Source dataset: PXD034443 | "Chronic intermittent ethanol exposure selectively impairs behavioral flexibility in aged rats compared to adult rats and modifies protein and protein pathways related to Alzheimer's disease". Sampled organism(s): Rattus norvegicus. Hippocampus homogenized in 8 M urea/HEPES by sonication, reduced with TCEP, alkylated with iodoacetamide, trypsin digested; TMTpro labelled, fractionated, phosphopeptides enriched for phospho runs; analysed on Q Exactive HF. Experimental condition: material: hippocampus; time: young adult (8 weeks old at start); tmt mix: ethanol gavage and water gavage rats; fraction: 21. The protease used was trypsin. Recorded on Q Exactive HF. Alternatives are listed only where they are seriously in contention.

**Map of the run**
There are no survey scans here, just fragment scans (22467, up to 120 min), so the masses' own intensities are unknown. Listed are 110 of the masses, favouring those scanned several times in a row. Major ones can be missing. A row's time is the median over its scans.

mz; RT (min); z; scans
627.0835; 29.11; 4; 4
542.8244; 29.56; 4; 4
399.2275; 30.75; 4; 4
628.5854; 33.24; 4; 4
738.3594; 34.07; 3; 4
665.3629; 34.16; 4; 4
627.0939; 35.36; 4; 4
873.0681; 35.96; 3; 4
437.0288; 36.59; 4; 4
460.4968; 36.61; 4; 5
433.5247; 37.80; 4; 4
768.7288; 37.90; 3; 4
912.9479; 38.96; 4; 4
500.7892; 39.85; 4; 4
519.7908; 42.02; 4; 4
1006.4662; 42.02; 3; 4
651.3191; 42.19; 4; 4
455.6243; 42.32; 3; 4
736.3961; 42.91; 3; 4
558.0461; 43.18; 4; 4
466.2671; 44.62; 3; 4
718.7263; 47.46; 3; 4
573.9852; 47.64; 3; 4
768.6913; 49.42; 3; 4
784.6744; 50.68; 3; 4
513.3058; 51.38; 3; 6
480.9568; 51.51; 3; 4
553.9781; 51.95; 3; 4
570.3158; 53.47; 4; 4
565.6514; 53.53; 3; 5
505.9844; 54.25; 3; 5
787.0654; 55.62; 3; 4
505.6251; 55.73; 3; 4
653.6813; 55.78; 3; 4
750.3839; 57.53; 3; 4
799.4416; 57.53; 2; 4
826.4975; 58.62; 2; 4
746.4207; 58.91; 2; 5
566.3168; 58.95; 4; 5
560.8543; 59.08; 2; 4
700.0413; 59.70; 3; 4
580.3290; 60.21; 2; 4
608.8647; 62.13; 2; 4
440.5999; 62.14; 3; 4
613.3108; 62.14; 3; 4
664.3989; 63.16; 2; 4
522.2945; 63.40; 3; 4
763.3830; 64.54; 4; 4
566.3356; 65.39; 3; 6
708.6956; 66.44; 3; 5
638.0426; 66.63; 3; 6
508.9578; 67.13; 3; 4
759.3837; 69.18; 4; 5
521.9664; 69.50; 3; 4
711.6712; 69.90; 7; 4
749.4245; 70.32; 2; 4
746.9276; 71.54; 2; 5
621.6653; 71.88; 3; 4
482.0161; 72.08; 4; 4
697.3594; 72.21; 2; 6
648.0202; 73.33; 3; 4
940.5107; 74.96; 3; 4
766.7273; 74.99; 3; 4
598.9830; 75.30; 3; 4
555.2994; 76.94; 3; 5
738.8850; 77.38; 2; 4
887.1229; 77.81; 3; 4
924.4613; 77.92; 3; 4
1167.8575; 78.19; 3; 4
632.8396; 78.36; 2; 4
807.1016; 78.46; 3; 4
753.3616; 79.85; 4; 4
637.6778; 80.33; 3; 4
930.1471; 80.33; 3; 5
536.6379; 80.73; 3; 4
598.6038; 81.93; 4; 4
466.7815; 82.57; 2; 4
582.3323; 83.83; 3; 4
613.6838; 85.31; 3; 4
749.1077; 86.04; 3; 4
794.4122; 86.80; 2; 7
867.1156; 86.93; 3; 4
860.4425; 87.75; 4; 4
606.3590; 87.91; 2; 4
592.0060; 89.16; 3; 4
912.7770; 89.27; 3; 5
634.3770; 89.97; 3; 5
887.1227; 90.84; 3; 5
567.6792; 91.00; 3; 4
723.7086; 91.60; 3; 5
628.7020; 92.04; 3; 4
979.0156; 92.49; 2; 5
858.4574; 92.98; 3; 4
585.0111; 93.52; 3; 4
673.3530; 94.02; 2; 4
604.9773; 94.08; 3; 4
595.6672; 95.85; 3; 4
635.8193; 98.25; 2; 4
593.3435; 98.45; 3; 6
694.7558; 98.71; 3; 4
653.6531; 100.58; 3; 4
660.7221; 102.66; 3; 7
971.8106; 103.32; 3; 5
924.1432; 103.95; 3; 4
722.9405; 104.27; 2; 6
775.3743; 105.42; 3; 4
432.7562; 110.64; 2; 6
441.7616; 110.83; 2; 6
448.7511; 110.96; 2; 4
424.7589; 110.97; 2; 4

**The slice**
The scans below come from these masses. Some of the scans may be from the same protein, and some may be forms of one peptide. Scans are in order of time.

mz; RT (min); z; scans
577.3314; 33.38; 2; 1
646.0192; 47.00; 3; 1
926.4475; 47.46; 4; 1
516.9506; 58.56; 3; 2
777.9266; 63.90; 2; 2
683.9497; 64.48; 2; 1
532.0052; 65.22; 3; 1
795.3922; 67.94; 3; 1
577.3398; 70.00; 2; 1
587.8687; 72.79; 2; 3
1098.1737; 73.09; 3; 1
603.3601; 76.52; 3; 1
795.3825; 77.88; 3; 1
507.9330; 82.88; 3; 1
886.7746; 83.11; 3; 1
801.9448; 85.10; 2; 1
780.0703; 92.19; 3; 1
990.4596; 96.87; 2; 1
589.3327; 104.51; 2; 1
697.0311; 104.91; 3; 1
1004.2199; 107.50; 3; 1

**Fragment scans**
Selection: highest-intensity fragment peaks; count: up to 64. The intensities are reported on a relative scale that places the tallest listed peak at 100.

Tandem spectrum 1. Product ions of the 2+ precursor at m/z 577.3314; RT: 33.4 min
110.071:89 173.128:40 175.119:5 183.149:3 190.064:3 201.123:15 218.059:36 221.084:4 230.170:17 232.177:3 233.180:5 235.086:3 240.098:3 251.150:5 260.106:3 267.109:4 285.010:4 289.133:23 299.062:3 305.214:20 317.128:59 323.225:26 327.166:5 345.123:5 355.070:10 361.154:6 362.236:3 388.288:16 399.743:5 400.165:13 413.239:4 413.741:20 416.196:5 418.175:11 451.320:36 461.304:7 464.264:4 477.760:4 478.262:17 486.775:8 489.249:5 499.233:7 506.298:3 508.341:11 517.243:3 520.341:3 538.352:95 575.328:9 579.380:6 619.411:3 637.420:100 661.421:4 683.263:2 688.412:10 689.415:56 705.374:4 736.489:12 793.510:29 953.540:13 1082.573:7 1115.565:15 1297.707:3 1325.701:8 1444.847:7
Peak labels: y1 +K[+304.2071] at 451.320, y2 +S at 538.352, y3 +V at 637.420, y4 +V at 736.489, y5 +G at 793.510, y6 +C[+57.0215] at 953.540, b2 +TV at 201.123, b3 +C[+57.0215] at 361.154, b4 +G at 418.175, b5 +V at 517.243, y2-H2O at 520.341, y3-H2O at 619.411, b4-H2O at 400.165, b5-H2O at 499.233, a2 at 173.128, a5 at 489.249, internal VC[+57.0215]G at 317.128, internal VC[+57.0215]GV at 416.196, intact tag at 305.214
Suggested sequence: TVC[+57.0215]GVVSK[+304.2071]
Match probability: 99%
From: Hexokinase-1 (Hk1, P05708)

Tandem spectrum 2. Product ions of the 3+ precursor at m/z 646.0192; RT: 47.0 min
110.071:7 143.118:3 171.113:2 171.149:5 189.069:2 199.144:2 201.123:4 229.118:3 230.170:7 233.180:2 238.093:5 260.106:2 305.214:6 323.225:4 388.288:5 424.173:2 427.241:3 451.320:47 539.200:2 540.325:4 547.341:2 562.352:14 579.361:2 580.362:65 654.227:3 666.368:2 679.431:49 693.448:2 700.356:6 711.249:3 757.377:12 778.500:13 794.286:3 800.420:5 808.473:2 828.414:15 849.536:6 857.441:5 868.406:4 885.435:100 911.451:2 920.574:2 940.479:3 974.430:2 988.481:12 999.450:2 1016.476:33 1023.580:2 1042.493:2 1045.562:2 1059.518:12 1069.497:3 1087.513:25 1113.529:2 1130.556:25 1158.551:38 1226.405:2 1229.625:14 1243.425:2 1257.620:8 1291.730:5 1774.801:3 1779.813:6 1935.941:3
Peak labels: y1 +K[+304.2071] at 451.320, y2 +E at 580.362, y3 +V at 679.431, y4 +V at 778.500, y5 +A at 849.536, y6 +A at 920.574, b4 at 427.241, b5 +L at 540.325, b6 +C[+57.0215] at 700.356, b7 +G at 757.377, b8 +A at 828.414, b9 +G at 885.435, b10 +M at 1016.476, b11 +A at 1087.513, b12 +A at 1158.551, b13 +V at 1257.620, y2-H2O at 562.352, b9-NH3 at 868.406, b10-NH3 at 999.450, b11-H2O at 1069.497, a8 at 800.420, a9 at 857.441, a10 at 988.481, a11 at 1059.518, a12 at 1130.556, a13 at 1229.625, internal AV-CO at 143.118, internal AV at 171.113, internal VV-CO at 171.149, internal GM at 189.069, internal VV at 199.144, internal VE-CO at 201.123, internal VE at 229.118, internal AGM at 260.106, intact tag at 305.214
Suggested sequence: RAAQLC[+57.0215]GAGMAAVVEK[+304.2071]
Match probability: 99%
From: Hexokinase-1 (Hk1, P05708)

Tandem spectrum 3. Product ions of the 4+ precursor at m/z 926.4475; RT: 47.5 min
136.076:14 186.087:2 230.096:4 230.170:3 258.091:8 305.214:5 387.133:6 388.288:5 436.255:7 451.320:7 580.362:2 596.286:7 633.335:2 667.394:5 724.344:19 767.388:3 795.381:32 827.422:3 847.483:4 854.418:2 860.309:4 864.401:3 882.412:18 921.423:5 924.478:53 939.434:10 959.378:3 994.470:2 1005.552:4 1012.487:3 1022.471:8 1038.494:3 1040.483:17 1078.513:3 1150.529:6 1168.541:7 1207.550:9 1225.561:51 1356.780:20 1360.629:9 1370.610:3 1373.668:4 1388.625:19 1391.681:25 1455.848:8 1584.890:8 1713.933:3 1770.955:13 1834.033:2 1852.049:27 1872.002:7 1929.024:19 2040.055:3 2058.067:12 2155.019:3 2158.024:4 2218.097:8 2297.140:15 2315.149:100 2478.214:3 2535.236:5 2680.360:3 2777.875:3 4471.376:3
Peak labels: y1 +K[+304.2071] at 451.320, y2 +E at 580.362, y3 +S at 667.394, y4 +C[+57.0215] at 827.422, y5 +P at 924.478, y6 +K[+304.2071] at 1356.780, y7 +V at 1455.848, y8 +E at 1584.890, y9 +E at 1713.933, y10 +G at 1770.955, y11 +T at 1872.002, y12 +G at 1929.024, y13 +E at 2058.067, y14 +C[+57.0215] at 2218.097, y15 +P at 2315.149, y16 +Y at 2478.214, y17 +G at 2535.236, b1 +[+304.2071]-M at 436.255, b2 +C[+57.0215] at 596.286, b3 +Q at 724.344, b4 +A at 795.381, b5 +S at 882.412, b6 +G at 939.434, b7 +T at 1040.483, b8 +Q at 1168.541, b9 +G at 1225.561, b10 +Y at 1388.625, y13-H2O at 2040.055, y15-H2O at 2297.140, y19-H2O++ at 1373.668, b5-H2O at 864.401, b6-H2O at 921.423, b7-H2O at 1022.471, b8-H2O at 1150.529, b9-H2O at 1207.550, b10-H2O at 1370.610, a4 at 767.388, a5 at 854.418, a7 at 1012.487, a10 at 1360.629, internal QG at 186.087, internal PC[+57.0215]-CO at 230.096, internal PC[+57.0215] at 258.091, internal PC[+57.0215]E at 387.133, imm(Y) at 136.076, intact tag at 305.214
Suggested sequence: [+304.2071]-MC[+57.0215]QASGTQGYPC[+57.0215]EGTGEEVK[+304.2071]PC[+57.0215]SEK[+304.2071]
Match probability: 99%
From: Adhesion G protein-coupled receptor B2 (Adgrb2, D3ZN99)

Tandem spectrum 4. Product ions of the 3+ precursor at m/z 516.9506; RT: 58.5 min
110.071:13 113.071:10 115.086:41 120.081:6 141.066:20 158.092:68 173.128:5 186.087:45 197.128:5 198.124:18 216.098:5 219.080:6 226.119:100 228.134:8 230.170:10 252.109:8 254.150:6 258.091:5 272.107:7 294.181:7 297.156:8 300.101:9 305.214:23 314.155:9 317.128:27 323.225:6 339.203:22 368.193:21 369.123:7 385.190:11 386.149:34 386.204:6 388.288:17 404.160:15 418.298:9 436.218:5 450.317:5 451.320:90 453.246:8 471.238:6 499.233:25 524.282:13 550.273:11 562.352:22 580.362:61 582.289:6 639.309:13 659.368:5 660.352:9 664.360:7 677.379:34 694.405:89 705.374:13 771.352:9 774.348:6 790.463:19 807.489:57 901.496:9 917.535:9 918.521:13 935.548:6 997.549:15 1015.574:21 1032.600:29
Peak labels: y1 +K[+304.2071] at 451.320, y2 +E at 580.362, y3 +N at 694.405, y4 +L at 807.489, y5 +Q at 935.548, y6 +P at 1032.600, b2 +NA at 186.087, b3 +M at 317.128, b4 +S at 404.160, y2-H2O at 562.352, y3-NH3 at 677.379, y4-NH3 at 790.463, y5-H2O at 917.535, y5-NH3 at 918.521, y6-NH3 at 1015.574, b3-NH3 at 300.101, b4-H2O at 386.149, b5-H2O at 499.233, a2 at 158.092, internal PQ-CO at 198.124, internal MS at 219.080, internal PQ at 226.119, internal LN at 228.134, internal LPQ at 339.203, internal PQLN at 453.246, internal PQLNE at 582.289, intact tag at 305.214
Suggested sequence: NAMSLPQLNEK[+304.2071]
Match probability: 99%
From: CDC42 effector protein (Rho GTPase binding) 4 (Predicted), isoform CRA_a (Cdc42ep4, A0A8I5Y758)

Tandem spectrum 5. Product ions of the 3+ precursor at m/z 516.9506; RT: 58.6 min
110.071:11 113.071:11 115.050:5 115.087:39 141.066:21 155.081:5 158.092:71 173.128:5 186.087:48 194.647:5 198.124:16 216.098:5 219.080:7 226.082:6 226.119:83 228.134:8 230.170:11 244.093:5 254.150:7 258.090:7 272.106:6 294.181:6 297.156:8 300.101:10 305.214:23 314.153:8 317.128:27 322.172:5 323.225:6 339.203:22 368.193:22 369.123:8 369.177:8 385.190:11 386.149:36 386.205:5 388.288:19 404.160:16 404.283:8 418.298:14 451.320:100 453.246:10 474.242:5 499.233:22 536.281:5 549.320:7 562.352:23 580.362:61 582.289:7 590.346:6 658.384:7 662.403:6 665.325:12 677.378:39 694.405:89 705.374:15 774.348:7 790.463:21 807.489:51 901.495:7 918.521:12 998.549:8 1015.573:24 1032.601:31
The same precursor as scan 4 and at about the same time. The peaks in common include scan 4's b2, b3, b4, y1, y2, y3, y4 and y6.
Peak labels: y1 +K[+304.2071] at 451.320, y2 +E at 580.362, y3 +N at 694.405, y4 +L at 807.489, y6 +PQ at 1032.601, b2 +NA at 186.087, b3 +M at 317.128, b4 +S at 404.160, y2-H2O at 562.352, y3-NH3 at 677.378, y4-NH3 at 790.463, y5-NH3 at 918.521, y6-NH3 at 1015.573, b3-NH3 at 300.101, b4-H2O at 386.149, b5-H2O at 499.233, a2 at 158.092, internal PQ-CO at 198.124, internal NE-CO at 216.098, internal MS at 219.080, internal NE-H2O at 226.082, internal PQ at 226.119, internal LN at 228.134, internal NE at 244.093, internal LPQ at 339.203, internal PQLN at 453.246, internal PQLNE at 582.289, intact tag at 305.214
Suggested sequence: NAMSLPQLNEK[+304.2071]
Match probability: 99%
From: CDC42 effector protein (Rho GTPase binding) 4 (Predicted), isoform CRA_a (Cdc42ep4, A0A8I5Y758)

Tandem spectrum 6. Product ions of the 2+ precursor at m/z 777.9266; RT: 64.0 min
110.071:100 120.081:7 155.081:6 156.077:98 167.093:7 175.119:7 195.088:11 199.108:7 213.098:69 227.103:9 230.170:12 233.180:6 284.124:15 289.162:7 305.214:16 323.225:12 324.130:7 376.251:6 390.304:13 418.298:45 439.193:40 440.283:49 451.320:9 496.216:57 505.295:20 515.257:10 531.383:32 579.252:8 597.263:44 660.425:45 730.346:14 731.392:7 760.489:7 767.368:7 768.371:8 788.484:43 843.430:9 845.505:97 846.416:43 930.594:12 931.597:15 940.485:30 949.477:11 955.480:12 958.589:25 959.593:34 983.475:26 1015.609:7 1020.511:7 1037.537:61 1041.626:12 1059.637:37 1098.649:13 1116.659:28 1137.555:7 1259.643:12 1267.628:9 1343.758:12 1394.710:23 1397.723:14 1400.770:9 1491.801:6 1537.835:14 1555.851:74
Peak labels: y1 +H at 156.077, y2 +G at 213.098, y4 +PE at 439.193, y5 +G at 496.216, y6 +T at 597.263, y8 +GI at 767.368, y11 +LEQ at 1137.555, b1 +[+304.2071]-L at 418.298, b2 +L at 531.383, b3 +E at 660.425, b4 +Q at 788.484, b5 +G at 845.505, b6 +I at 958.589, b7 +T at 1059.637, b8 +G at 1116.659, y2-H2O at 195.088, y3-H2O at 324.130, y6-H2O at 579.252, b7-H2O at 1041.626, b8-H2O at 1098.649, a1 at 390.304, a4 at 760.489, a6 at 930.594, internal GP at 155.081, internal PE-CO at 199.108, internal PE at 227.103, internal GPE at 284.124, imm(H) at 110.071, intact tag at 305.214
Suggested sequence: [+304.2071]-LLEQGITGPEGH
Match probability: 99%
From: Dihydropyrimidinase-related protein 4 (Dpysl4, Q62951)

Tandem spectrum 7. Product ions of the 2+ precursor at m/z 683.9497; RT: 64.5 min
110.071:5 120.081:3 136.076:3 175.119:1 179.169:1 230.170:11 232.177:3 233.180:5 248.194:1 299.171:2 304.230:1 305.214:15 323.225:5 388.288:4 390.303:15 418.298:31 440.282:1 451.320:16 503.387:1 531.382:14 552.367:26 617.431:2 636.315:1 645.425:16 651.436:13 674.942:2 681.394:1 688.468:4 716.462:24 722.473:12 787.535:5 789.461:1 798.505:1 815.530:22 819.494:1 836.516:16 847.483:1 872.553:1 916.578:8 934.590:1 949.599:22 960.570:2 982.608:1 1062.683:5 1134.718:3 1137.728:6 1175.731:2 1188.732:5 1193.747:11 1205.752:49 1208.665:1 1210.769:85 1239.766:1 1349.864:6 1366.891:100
Peak labels: y1 +K[+304.2071] at 451.320, y2 +T at 552.367, y3 +V at 651.436, y4 +A at 722.473, y5 +N at 836.516, y6 +L at 949.599, b1 +[+304.2071]-I at 418.298, b2 +L at 531.382, b3 +N at 645.425, b4 +A at 716.462, b5 +V at 815.530, b6 +T at 916.578, y5-NH3 at 819.494, b5-NH3 at 798.505, a1 at 390.303, a2 at 503.387, a3 at 617.431, a4 at 688.468, a5 at 787.535, precursor-H2O++ at 674.942, precursor at 1366.891, internal LNA at 299.171, intact tag at 305.214
Suggested sequence: [+304.2071]-ILNAVTK[+304.2071]
Match probability: 99%
From: Ubiquitin-protein ligase E3A (Ube3a, A0ABK0L068)

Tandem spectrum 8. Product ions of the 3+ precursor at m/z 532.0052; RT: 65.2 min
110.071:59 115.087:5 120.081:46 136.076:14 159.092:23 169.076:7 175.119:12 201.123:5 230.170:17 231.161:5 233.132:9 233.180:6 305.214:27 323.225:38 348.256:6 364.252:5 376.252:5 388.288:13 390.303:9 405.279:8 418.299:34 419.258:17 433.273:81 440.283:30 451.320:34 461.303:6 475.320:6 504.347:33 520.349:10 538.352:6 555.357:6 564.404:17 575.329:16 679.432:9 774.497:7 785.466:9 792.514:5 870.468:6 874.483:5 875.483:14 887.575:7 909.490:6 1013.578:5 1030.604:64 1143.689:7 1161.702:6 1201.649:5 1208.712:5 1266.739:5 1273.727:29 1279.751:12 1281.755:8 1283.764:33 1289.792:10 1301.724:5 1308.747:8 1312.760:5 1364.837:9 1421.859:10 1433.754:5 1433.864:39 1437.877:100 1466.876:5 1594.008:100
Peak labels: y1 +K[+304.2071] at 451.320, y2 +I at 564.404, y3 +D at 679.432, y4 +L at 792.514, b1++ +[+304.2071]-R at 231.161, b6 at 1030.604, b7 +I at 1143.689, y4-H2O at 774.497, b2-NH3 at 575.329, b4-NH3 at 785.466, b6-NH3 at 1013.578, precursor at 1594.008, intact tag at 305.214
Suggested sequence: [+304.2071]-RMPLLDIK[+304.2071]
Match probability: 85%
Runners-up: [+304.2071]-MPLRLDIK[+304.2071] (prob. 15%)
Different peptides fit this precursor.
From: Small integral membrane protein 29 (Smim29, A0A0G2K1X2)

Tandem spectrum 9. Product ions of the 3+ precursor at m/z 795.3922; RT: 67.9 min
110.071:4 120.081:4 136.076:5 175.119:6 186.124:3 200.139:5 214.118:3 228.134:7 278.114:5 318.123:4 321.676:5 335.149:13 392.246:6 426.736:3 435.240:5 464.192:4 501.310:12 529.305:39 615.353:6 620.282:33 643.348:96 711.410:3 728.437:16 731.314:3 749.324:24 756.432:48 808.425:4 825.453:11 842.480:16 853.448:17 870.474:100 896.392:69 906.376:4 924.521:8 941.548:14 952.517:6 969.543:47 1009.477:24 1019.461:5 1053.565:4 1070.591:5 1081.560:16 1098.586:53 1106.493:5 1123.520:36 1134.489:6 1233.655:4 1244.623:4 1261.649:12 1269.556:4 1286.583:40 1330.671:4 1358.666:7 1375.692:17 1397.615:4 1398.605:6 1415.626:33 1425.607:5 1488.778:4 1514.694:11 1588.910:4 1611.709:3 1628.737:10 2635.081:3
Peak labels: y1 +R at 175.119, y2 +C[+57.0215] at 335.149, y3 +E at 464.192, y5 +GV at 620.282, y6 +E at 749.324, y7 +F at 896.392, y8 +I at 1009.477, y9 +N at 1123.520, y10 +Y at 1286.583, y11 +E at 1415.626, y12 +V at 1514.694, y13 +N at 1628.737, b1 +[+304.2071]-S at 392.246, b2 +H at 529.305, b3 +N at 643.348, b4 +L at 756.432, b5 +N at 870.474, b6 +V at 969.543, b7 +E at 1098.586, b8 +Y at 1261.649, b9 +N at 1375.692, b10 +I at 1488.778, y2-NH3 at 318.123, y6-H2O at 731.314, y9-NH3 at 1106.493, y10-NH3 at 1269.556, y11-H2O at 1397.615, y11-NH3 at 1398.605, y13-NH3 at 1611.709, b5-NH3 at 853.448, b5-H2O++ at 426.736, b6-NH3 at 952.517, b7-NH3 at 1081.560, b8-NH3 at 1244.623, b9-NH3 at 1358.666, a2 at 501.310, a3 at 615.353, a4 at 728.437, a5 at 842.480, a6 at 941.548, a7 at 1070.591, a8 at 1233.655, internal NV-CO at 186.124, internal NL-CO at 200.139, internal NV at 214.118, internal NL at 228.134, internal YN at 278.114, imm(H) at 110.071, imm(F) at 120.081, imm(Y) at 136.076
Suggested sequence: [+304.2071]-SHNLNVEYNIFEGVEC[+57.0215]R
Match probability: 99%
From: Dihydropyrimidinase-related protein 4 (Dpysl4, Q62951)

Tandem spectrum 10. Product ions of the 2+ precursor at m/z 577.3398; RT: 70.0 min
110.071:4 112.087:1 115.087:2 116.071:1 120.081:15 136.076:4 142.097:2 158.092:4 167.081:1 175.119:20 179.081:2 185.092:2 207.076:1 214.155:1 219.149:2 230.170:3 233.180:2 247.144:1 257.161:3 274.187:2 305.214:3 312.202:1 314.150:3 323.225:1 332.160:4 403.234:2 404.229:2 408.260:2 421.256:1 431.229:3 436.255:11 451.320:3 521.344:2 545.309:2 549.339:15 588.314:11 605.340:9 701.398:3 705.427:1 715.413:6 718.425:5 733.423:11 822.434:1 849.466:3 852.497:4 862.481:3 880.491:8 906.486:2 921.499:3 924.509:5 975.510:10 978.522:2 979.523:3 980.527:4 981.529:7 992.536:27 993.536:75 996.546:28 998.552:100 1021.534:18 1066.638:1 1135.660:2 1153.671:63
Peak labels: y1 +R at 175.119, y2 +V at 274.187, y3 +F at 421.256, y5 +PS at 605.340, y6 +L at 718.425, b1 +[+304.2071]-M at 436.255, b2 +L at 549.339, b4 +PS at 733.423, b5 +F at 880.491, y1-NH3 at 158.092, y2-NH3 at 257.161, y3-NH3 at 404.229, y5-NH3 at 588.314, y6-NH3 at 701.398, b4-H2O at 715.413, b5-H2O at 862.481, a1 at 408.260, a2 at 521.344, a4 at 705.427, a5 at 852.497, precursor at 1153.671, internal PSF-H2O at 314.150, internal PSF at 332.160, internal PSFV at 431.229, imm(R-NH3) at 112.087, imm(F) at 120.081, intact tag at 305.214
Suggested sequence: [+304.2071]-MLPSFVR
Match probability: 99%
From: Hexokinase-1 (Hk1, P05708)

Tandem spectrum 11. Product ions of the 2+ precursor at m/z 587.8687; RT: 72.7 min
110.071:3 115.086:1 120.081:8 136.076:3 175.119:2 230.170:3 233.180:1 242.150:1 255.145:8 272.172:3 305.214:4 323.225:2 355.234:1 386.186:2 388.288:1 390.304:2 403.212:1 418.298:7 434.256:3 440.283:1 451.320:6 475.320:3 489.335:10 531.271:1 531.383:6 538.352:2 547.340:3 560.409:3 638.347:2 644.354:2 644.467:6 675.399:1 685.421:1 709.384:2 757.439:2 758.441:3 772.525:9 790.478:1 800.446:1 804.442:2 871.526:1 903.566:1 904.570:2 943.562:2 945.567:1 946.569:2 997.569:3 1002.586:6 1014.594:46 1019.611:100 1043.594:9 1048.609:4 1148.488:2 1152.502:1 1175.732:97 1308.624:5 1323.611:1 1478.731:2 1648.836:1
Peak labels: y1 +R at 175.119, y2 +P at 272.172, y3 +M at 403.212, y4 +Q at 531.271, y5 +I at 644.354, y6 +I at 757.439, b1 +[+304.2071]-L at 418.298, b2 +I at 531.383, b3 +I at 644.467, b4 +Q at 772.525, b5 +M at 903.566, y2-NH3 at 255.145, y3-NH3 at 386.186, a1 at 390.304, intact tag at 305.214
Suggested sequence: [+304.2071]-LIIQMPR
Match probability: 85%
Runners-up: [+304.2071]-LILQMPR (prob. 5%)
These differ only by I and L, which have the same mass.
From: Ubiquitin carboxyl-terminal hydrolase CYLD (Cyld, Q66H62) (or a close relative)

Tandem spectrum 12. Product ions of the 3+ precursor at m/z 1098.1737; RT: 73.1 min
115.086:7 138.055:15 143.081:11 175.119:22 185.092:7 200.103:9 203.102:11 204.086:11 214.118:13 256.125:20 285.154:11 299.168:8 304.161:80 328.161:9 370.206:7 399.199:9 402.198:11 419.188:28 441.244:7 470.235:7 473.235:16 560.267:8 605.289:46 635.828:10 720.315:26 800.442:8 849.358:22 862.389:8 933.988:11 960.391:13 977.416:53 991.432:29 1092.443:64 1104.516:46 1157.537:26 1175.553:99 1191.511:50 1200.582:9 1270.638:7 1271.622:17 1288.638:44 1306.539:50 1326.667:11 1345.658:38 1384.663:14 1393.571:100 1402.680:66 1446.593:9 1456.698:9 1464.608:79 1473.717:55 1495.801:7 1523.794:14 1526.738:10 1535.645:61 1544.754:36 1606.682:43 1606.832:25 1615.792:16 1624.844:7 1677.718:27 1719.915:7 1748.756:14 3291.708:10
Peak labels: y1 +R at 175.119, y2 +E at 304.161, y3 +D at 419.188, y5 +SV at 605.289, y6 +D at 720.315, y7 +E at 849.358, y8 +Q at 977.416, y9 +D at 1092.443, y10 +V at 1191.511, y11 +D at 1306.539, y12 +S at 1393.571, y13 +A at 1464.608, y14 +A at 1535.645, y15 +A at 1606.682, y16 +A at 1677.718, y17 +A at 1748.756, b2 +TT at 203.102, b4 +AQ at 402.198, b5 +A at 473.235, b6 +S at 560.267, b9 +SNT at 862.389, b10 +E at 991.432, b11 +L at 1104.516, b12 +A at 1175.553, b13 +L at 1288.638, b14 +G at 1345.658, b15 +G at 1402.680, b16 +A at 1473.717, b17 +A at 1544.754, b18 +A at 1615.792, y8-NH3 at 960.391, y13-H2O at 1446.593, b2-H2O at 185.092, b12-H2O at 1157.537, b13-H2O at 1270.638, b13-NH3 at 1271.622, b15-H2O at 1384.663, b16-NH3 at 1456.698, b17-H2O at 1526.738, internal AA-CO at 115.086, internal AA at 143.081, internal AQ at 200.103, internal AAA at 214.118, internal AAAA at 285.154
Suggested sequence: TTAQASSNTELALGGAAAAAAASDVDQEDSVDER
Match probability: 99%
From: E3 ubiquitin-protein ligase RNF14 (Rnf14, A6J3G1)

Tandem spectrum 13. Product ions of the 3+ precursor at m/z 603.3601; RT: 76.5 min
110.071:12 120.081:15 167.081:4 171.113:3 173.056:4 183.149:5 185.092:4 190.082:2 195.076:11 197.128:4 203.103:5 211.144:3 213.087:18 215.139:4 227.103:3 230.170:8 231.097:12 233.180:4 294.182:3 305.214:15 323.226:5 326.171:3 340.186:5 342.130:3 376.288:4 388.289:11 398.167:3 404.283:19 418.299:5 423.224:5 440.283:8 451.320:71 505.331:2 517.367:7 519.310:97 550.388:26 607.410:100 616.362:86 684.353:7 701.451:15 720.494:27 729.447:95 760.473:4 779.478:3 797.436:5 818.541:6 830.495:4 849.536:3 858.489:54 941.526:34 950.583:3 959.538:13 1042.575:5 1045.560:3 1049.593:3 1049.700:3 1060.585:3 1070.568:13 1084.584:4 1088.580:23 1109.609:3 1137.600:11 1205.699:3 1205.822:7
Peak labels: y1 +K[+304.2071] at 451.320, y2 +V at 550.388, y3 +G at 607.410, y4 +I at 720.494, y5 +E at 849.536, y6 +T at 950.583, b1 +[+304.2071]-V at 404.283, b2 +D at 519.310, b3 +P at 616.362, b4 +L at 729.447, b5 +E at 858.489, b6 +T at 959.538, b7 +E at 1088.580, b6-H2O at 941.526, b7-H2O at 1070.568, a1 at 376.288, a4 at 701.451, a5 at 830.495, a7 at 1060.585, internal IG at 171.113, internal PL-CO at 183.149, internal DP-CO at 185.092, internal ET-CO at 203.103, internal PL at 211.144, internal DP at 213.087, internal ET at 231.097, internal DPL at 326.171, internal PLE at 340.186, intact tag at 305.214
Suggested sequence: [+304.2071]-VDPLETEIGVK[+304.2071]
Match probability: 99%
From: Ubiquitin-protein ligase E3A (Ube3a, A0ABK0L068)

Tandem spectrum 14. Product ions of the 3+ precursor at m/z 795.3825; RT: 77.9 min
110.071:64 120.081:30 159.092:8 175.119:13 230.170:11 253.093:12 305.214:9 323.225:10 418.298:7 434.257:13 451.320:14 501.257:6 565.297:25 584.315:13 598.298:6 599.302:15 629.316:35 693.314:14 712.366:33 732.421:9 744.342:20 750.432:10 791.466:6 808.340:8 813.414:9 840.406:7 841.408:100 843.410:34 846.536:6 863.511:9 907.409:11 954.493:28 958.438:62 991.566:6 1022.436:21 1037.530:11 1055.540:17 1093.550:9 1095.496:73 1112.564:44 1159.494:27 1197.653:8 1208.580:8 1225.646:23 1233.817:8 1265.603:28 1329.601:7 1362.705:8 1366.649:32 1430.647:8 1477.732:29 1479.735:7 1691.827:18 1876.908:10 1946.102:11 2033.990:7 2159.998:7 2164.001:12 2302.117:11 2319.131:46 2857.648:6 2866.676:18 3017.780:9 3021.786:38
Peak labels: y1 +R at 175.119, y5 at 693.314, y6 +D at 808.340, y7 +V at 907.409, y8 +D at 1022.436, y9 +H at 1159.494, y11 +GL at 1329.601, y12 +T at 1430.647, b1 +[+304.2071]-E at 434.257, b2 +M at 565.297, b3 +F at 712.366, b4 +E at 841.408, b5 +I at 954.493, b6 +T at 1055.540, b7 +G at 1112.564, b8 +L at 1225.646, b9 +H at 1362.705, b10 +D at 1477.732, b12 +VD at 1691.827, b14 +QG at 1876.908, y4-CH4SO at 501.257, y5-CH4SO at 629.316, y6-CH4SO at 744.342, y7-CH4SO at 843.410, y8-CH4SO at 958.438, y9-CH4SO at 1095.496, y10-CH4SO at 1208.580, y11-CH4SO at 1265.603, y12-CH4SO at 1366.649, y13-CH4SO at 1479.735, b6-H2O at 1037.530, a4 at 813.414, a8 at 1197.653, internal HD at 253.093, imm(H) at 110.071, imm(F) at 120.081, imm(W) at 159.092, intact tag at 305.214
Suggested sequence: [+304.2071]-EMFEITGLHDVDQGWM[+15.9949]R
Match probability: 99%
From: Chitinase domain-containing protein 1 (Chid1, A0JPQ9)

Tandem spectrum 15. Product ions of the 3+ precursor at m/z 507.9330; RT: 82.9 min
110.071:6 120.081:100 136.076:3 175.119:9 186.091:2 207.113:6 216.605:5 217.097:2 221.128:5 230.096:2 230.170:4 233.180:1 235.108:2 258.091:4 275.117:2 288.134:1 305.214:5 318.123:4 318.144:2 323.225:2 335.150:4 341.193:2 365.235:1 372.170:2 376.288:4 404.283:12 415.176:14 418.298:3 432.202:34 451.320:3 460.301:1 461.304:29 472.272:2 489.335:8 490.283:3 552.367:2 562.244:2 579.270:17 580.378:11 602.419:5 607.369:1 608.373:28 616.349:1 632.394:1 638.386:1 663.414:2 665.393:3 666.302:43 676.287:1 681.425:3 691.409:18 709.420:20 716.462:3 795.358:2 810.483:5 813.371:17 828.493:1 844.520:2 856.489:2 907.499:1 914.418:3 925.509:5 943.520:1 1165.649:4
Peak labels: y1 +R at 175.119, y2 +C[+57.0215] at 335.150, y3 +P at 432.202, y3++ at 216.605, y4 +F at 579.270, y5 +S at 666.302, y6 +F at 813.371, y7 +T at 914.418, b1 +[+304.2071]-V at 404.283, b2 +G at 461.304, b3 +F at 608.373, b4 +T at 709.420, b5 +F at 856.489, b6 +S at 943.520, y2-NH3 at 318.123, y3-NH3 at 415.176, y4-NH3 at 562.244, y6-H2O at 795.358, b4-H2O at 691.409, b6-H2O at 925.509, a1 at 376.288, a3 at 580.378, a4 at 681.425, a5 at 828.493, internal FS-CO at 207.113, internal FS-H2O at 217.097, internal PC[+57.0215]-CO at 230.096, internal FS at 235.108, internal PC[+57.0215] at 258.091, imm(F) at 120.081, intact tag at 305.214
Suggested sequence: [+304.2071]-VGFTFSFPC[+57.0215]R
Match probability: 99%
From: Hexokinase-1 (Hk1, P05708)

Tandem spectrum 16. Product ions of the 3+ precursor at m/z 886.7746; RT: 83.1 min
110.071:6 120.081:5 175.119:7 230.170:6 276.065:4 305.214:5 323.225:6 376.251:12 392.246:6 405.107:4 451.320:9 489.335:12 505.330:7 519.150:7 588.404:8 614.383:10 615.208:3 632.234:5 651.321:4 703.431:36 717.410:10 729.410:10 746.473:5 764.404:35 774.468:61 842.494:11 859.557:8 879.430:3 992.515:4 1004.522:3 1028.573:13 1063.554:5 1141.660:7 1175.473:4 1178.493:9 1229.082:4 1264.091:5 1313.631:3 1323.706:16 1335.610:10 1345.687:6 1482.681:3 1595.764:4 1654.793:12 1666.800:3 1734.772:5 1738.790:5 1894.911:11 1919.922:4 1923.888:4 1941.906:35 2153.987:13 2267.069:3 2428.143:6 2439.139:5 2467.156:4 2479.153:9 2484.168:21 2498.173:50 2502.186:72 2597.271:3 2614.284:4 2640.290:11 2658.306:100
Peak labels: y1 +R at 175.119, y6 at 651.321, y7 +L at 764.404, y8 +D at 879.430, y9 +L at 992.515, y10 +A at 1063.554, y12 +FL at 1323.706, y15 +HGD[+21.9819] at 1654.793, y18 +GTE at 1941.906, y20 +PD at 2153.987, y21 +I at 2267.069, b1 +[+304.2071]-S at 392.246, b2 +I at 505.330, b4 +PD at 717.410, b7 +GTE at 1004.522, b10 +HGD[+21.9819] at 1335.610, b11 +F at 1482.681, b12 +L at 1595.764, b13 +A at 1666.800, b15 +LD at 1894.911, y18-H2O at 1923.888, b21-NH3 at 2467.156, precursor at 2658.306, imm(H) at 110.071, imm(F) at 120.081, intact tag at 305.214
Suggested sequence: [+304.2071]-SIPDGTEHGDFLALDLGGTNFR with a sodium ion in place of a proton (+21.982 Da) (unlocalised)
Match probability: 90%
From: Hexokinase-1 (Hk1, P05708)

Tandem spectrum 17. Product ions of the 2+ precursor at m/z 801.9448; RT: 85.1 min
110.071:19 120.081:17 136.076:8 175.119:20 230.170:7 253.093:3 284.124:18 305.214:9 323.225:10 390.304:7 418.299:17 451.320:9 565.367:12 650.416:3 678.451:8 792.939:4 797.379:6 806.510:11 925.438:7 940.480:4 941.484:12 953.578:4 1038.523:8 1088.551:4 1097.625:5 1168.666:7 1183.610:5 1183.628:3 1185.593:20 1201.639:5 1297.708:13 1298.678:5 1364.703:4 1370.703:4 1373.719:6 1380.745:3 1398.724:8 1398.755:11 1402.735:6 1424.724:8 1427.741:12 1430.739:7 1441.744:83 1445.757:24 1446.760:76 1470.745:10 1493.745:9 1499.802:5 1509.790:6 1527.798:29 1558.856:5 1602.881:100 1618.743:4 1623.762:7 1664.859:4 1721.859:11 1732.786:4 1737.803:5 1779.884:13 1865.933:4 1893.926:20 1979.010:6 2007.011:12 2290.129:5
Peak labels: y1 +R at 175.119, y7 at 797.379, y8 +Q at 925.438, y9 +L at 1038.523, y10 +F at 1185.593, b1 +[+304.2071]-L at 418.299, b2 +F at 565.367, b3 +L at 678.451, b4 +Q at 806.510, b5 +F at 953.578, a1 at 390.304, precursor-H2O++ at 792.939, precursor at 1602.881, imm(F) at 120.081, intact tag at 305.214
Suggested sequence: [+304.2071]-LFLQFTTGTDR
Match probability: 99%
From: Ubiquitin-protein ligase E3A (Ube3a, A0ABK0L068)

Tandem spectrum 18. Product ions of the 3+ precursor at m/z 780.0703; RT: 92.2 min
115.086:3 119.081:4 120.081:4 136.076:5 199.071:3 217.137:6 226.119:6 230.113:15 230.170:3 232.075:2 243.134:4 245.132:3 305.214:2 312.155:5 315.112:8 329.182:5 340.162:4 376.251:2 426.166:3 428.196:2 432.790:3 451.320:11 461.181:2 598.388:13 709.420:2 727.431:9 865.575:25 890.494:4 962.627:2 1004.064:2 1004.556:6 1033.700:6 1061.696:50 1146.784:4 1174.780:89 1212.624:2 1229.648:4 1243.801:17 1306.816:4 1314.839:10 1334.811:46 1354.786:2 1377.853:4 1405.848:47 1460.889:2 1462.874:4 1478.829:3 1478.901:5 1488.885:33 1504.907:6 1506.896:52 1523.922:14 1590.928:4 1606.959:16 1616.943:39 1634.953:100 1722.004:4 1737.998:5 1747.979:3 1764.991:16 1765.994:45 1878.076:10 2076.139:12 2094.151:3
Peak labels: y1 +K[+304.2071] at 451.320, y2 +F at 598.388, y3 +E at 727.431, y4 +Y at 890.494, y7 +PQN at 1229.648, b2 +TQ at 230.113, b3 +V at 329.182, y3-H2O at 709.420, y7-NH3 at 1212.624, b3-NH3 at 312.155, imm(F) at 120.081, imm(Y) at 136.076, intact tag at 305.214
Suggested sequence: TQVFYDILEPQNYEFK[+304.2071]
Match probability: 90%
From: Family with sequence similarity 151, member B (Fam151b, A0ABZ3NNM5)

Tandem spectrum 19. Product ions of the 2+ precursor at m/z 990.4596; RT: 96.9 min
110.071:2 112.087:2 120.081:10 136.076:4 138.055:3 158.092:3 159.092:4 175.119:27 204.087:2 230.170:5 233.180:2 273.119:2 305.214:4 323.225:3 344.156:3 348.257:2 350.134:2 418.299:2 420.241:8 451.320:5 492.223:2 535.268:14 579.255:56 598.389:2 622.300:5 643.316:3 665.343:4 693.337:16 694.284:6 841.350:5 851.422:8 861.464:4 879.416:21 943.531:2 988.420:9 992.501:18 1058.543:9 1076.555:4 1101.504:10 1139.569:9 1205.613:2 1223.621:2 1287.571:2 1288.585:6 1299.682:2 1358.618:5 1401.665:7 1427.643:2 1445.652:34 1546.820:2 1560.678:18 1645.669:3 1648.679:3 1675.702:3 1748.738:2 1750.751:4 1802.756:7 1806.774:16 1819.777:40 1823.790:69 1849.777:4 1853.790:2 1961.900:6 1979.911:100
Peak labels: y1 +R at 175.119, y4 +MAD at 492.223, y5 +S at 579.255, y6 +D at 694.284, y7 +F at 841.350, y8 +F at 988.420, y9 +L at 1101.504, y10 +W at 1287.571, y11 +A at 1358.618, y12 +S at 1445.652, y13 +D at 1560.678, b1 +[+304.2071]-D at 420.241, b2 +D at 535.268, b3 +S at 622.300, b4 +A at 693.337, b5 +W at 879.416, b6 +L at 992.501, b7 +F at 1139.569, b9 +FD at 1401.665, y1-NH3 at 158.092, y2-NH3 at 273.119, y3-NH3 at 344.156, y12-H2O at 1427.643, a4 at 665.343, a5 at 851.422, precursor at 1979.911, internal FDS at 350.134, imm(R-NH3) at 112.087, imm(F) at 120.081, imm(W) at 159.092, intact tag at 305.214
Suggested sequence: [+304.2071]-DDSAWLFFDSMADR
Match probability: 99%
From: Ubiquitin carboxyl-terminal hydrolase CYLD (Cyld, Q66H62)

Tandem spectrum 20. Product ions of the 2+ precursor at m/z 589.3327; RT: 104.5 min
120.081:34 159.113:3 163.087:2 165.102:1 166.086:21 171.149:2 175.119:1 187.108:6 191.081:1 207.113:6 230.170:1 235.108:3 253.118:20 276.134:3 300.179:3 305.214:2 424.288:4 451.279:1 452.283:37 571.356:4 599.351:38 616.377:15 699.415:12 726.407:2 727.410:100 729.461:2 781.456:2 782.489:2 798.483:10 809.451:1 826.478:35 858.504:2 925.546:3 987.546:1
Peak labels: y1 +F at 166.086, y2 +S at 253.118, b1 +[+304.2071]-F at 452.283, b2 +F at 599.351, b3 +Q at 727.410, b4 +V at 826.478, b5 +V at 925.546, y2-H2O at 235.108, b4-NH3 at 809.451, a1 at 424.288, a2 at 571.356, a3 at 699.415, a4 at 798.483, internal VS-CO at 159.113, internal VS at 187.108, internal FQ at 276.134, imm(F) at 120.081, intact tag at 305.214
Suggested sequence: [+304.2071]-FFQVVSF
Match probability: 99%
From: Adhesion G protein-coupled receptor B2 (Adgrb2, D3ZN99)

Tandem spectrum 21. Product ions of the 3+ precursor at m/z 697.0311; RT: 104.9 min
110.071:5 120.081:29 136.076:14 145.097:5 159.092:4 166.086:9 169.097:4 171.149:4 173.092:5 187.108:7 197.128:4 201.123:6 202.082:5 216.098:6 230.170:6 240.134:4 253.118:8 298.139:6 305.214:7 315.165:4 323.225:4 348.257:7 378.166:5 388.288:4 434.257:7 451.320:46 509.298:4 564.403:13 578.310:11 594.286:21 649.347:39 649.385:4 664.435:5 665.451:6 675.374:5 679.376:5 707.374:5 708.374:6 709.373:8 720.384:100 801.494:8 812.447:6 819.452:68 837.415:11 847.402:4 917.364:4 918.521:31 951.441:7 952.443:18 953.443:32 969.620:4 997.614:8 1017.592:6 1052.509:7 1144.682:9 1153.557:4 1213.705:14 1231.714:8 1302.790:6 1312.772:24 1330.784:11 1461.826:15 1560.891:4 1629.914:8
Peak labels: no ion series assigned
Suggested sequence: not identified

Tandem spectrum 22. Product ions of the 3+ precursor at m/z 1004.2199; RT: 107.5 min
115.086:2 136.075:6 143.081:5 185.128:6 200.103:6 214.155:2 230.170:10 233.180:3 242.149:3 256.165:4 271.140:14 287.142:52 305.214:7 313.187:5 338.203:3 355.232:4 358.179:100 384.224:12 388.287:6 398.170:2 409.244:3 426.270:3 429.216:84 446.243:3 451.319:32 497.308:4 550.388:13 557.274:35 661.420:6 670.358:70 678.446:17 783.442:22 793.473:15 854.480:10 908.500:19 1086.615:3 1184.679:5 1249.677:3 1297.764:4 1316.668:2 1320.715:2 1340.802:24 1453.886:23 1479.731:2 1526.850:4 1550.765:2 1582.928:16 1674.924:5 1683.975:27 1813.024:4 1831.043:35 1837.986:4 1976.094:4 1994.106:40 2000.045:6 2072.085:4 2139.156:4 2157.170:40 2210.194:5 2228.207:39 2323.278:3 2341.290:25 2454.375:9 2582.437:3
Peak labels: y1 +K[+304.2071] at 451.319, y2 +V at 550.388, y3 +Q at 678.446, y4 +D at 793.473, y5 +D at 908.500, y6 +K[+304.2071] at 1340.802, y7 +L at 1453.886, y8 +E at 1582.928, y9 +T at 1683.975, y10 +F at 1831.043, y11 +Y at 1994.106, y12 +Y at 2157.170, y13 +A at 2228.207, y14 +L at 2341.290, y15 +L at 2454.375, y16 +Q at 2582.437, b2 +[+42.0106]-MI at 287.142, b3 +A at 358.179, b4 +A at 429.216, b5 +Q at 557.274, b6 +L at 670.358, b7 +L at 783.442, b8 +A at 854.480, y3-NH3 at 661.420, y5-NH3++ at 446.243, y10-H2O at 1813.024, y11-H2O at 1976.094, y12-H2O at 2139.156, y13-H2O at 2210.194, y14-H2O at 2323.278, internal AA-CO at 115.086, internal AA at 143.081, internal IA at 185.128, internal AQ at 200.103, internal QL-CO at 214.155, internal QL at 242.149, internal IAA at 256.165, internal AAQ at 271.140, internal AQL at 313.187, internal QLL at 355.232, internal IAAQ at 384.224, internal AYY at 398.170, internal AQLL at 426.270, imm(Y) at 136.075, intact tag at 305.214
Suggested sequence: [+42.0106]-MIAAQLLAYYFTELK[+304.2071]DDQVK[+304.2071]
Match probability: 99%
From: Hexokinase-1 (Hk1, P05708)

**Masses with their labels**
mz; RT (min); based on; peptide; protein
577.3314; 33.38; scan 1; TVC[+57.0215]GVVSK[+304.2071]; Hk1
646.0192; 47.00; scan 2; RAAQLC[+57.0215]GAGMAAVVEK[+304.2071]; Hk1
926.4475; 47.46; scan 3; [+304.2071]-MC[+57.0215]QASGTQGYPC[+57.0215]EGTGEEVK[+304.2071]PC[+57.0215]SEK[+304.2071]; Adgrb2
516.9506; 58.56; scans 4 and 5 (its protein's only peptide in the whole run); NAMSLPQLNEK[+304.2071]; Cdc42ep4 (rests on one peptide)
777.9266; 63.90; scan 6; [+304.2071]-LLEQGITGPEGH; Dpysl4
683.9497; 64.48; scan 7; [+304.2071]-ILNAVTK[+304.2071]; Ube3a
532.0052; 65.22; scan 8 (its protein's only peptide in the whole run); [+304.2071]-RMPLLDIK[+304.2071]; Smim29 (rests on one peptide)
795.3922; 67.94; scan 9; [+304.2071]-SHNLNVEYNIFEGVEC[+57.0215]R; Dpysl4
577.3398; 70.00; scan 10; [+304.2071]-MLPSFVR; Hk1
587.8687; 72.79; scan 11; [+304.2071]-LIIQMPR; Cyld (or a close relative)
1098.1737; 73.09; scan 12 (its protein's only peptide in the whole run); TTAQASSNTELALGGAAAAAAASDVDQEDSVDER; Rnf14 (rests on one peptide)
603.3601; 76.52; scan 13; [+304.2071]-VDPLETEIGVK[+304.2071]; Ube3a
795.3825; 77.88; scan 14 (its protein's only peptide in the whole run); [+304.2071]-EMFEITGLHDVDQGWM[+15.9949]R; Chid1 (rests on one peptide)
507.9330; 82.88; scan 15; [+304.2071]-VGFTFSFPC[+57.0215]R; Hk1
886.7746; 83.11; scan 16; [+304.2071]-SIPDGTEHGDFLALDLGGTNFR with a sodium ion in place of a proton (+21.982 Da) (unlocalised); Hk1
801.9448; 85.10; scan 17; [+304.2071]-LFLQFTTGTDR; Ube3a
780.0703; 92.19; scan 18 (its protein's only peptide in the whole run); TQVFYDILEPQNYEFK[+304.2071]; Fam151b (rests on one peptide)
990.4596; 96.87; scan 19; [+304.2071]-DDSAWLFFDSMADR; Cyld
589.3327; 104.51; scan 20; [+304.2071]-FFQVVSF; Adgrb2
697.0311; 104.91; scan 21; unassigned; -
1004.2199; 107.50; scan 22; [+42.0106]-MIAAQLLAYYFTELK[+304.2071]DDQVK[+304.2071]; Hk1

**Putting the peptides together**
- Scans 1, 2, 10, 15, 16 and 22: 6 peptides of Hexokinase-1 (Hk1, P05708). These scans cover residues 1-20, 150-159, 511-539 and 821-844 of its 918 residues.
- Scans 3 and 20: 2 peptides of Adhesion G protein-coupled receptor B2 (Adgrb2, D3ZN99). These scans cover residues 491-515 and 655-661 of its 1560 residues.
- Scans 6 and 9: 2 peptides of Dihydropyrimidinase-related protein 4 (Dpysl4, Q62951). These scans cover residues 204-215 and 416-432 of its 564 residues.
- Scans 7, 13 and 17: 3 peptides of Ubiquitin-protein ligase E3A (Ube3a, A0ABK0L068). These scans cover residues 418-428, 476-482 and 797-807 of its 868 residues.
- Scans 11 and 19: 2 peptides of Ubiquitin carboxyl-terminal hydrolase CYLD (Cyld, Q66H62). These scans cover residues 749-755 and 878-891 of its 953 residues. 1 of the peptides could also come from a close relative.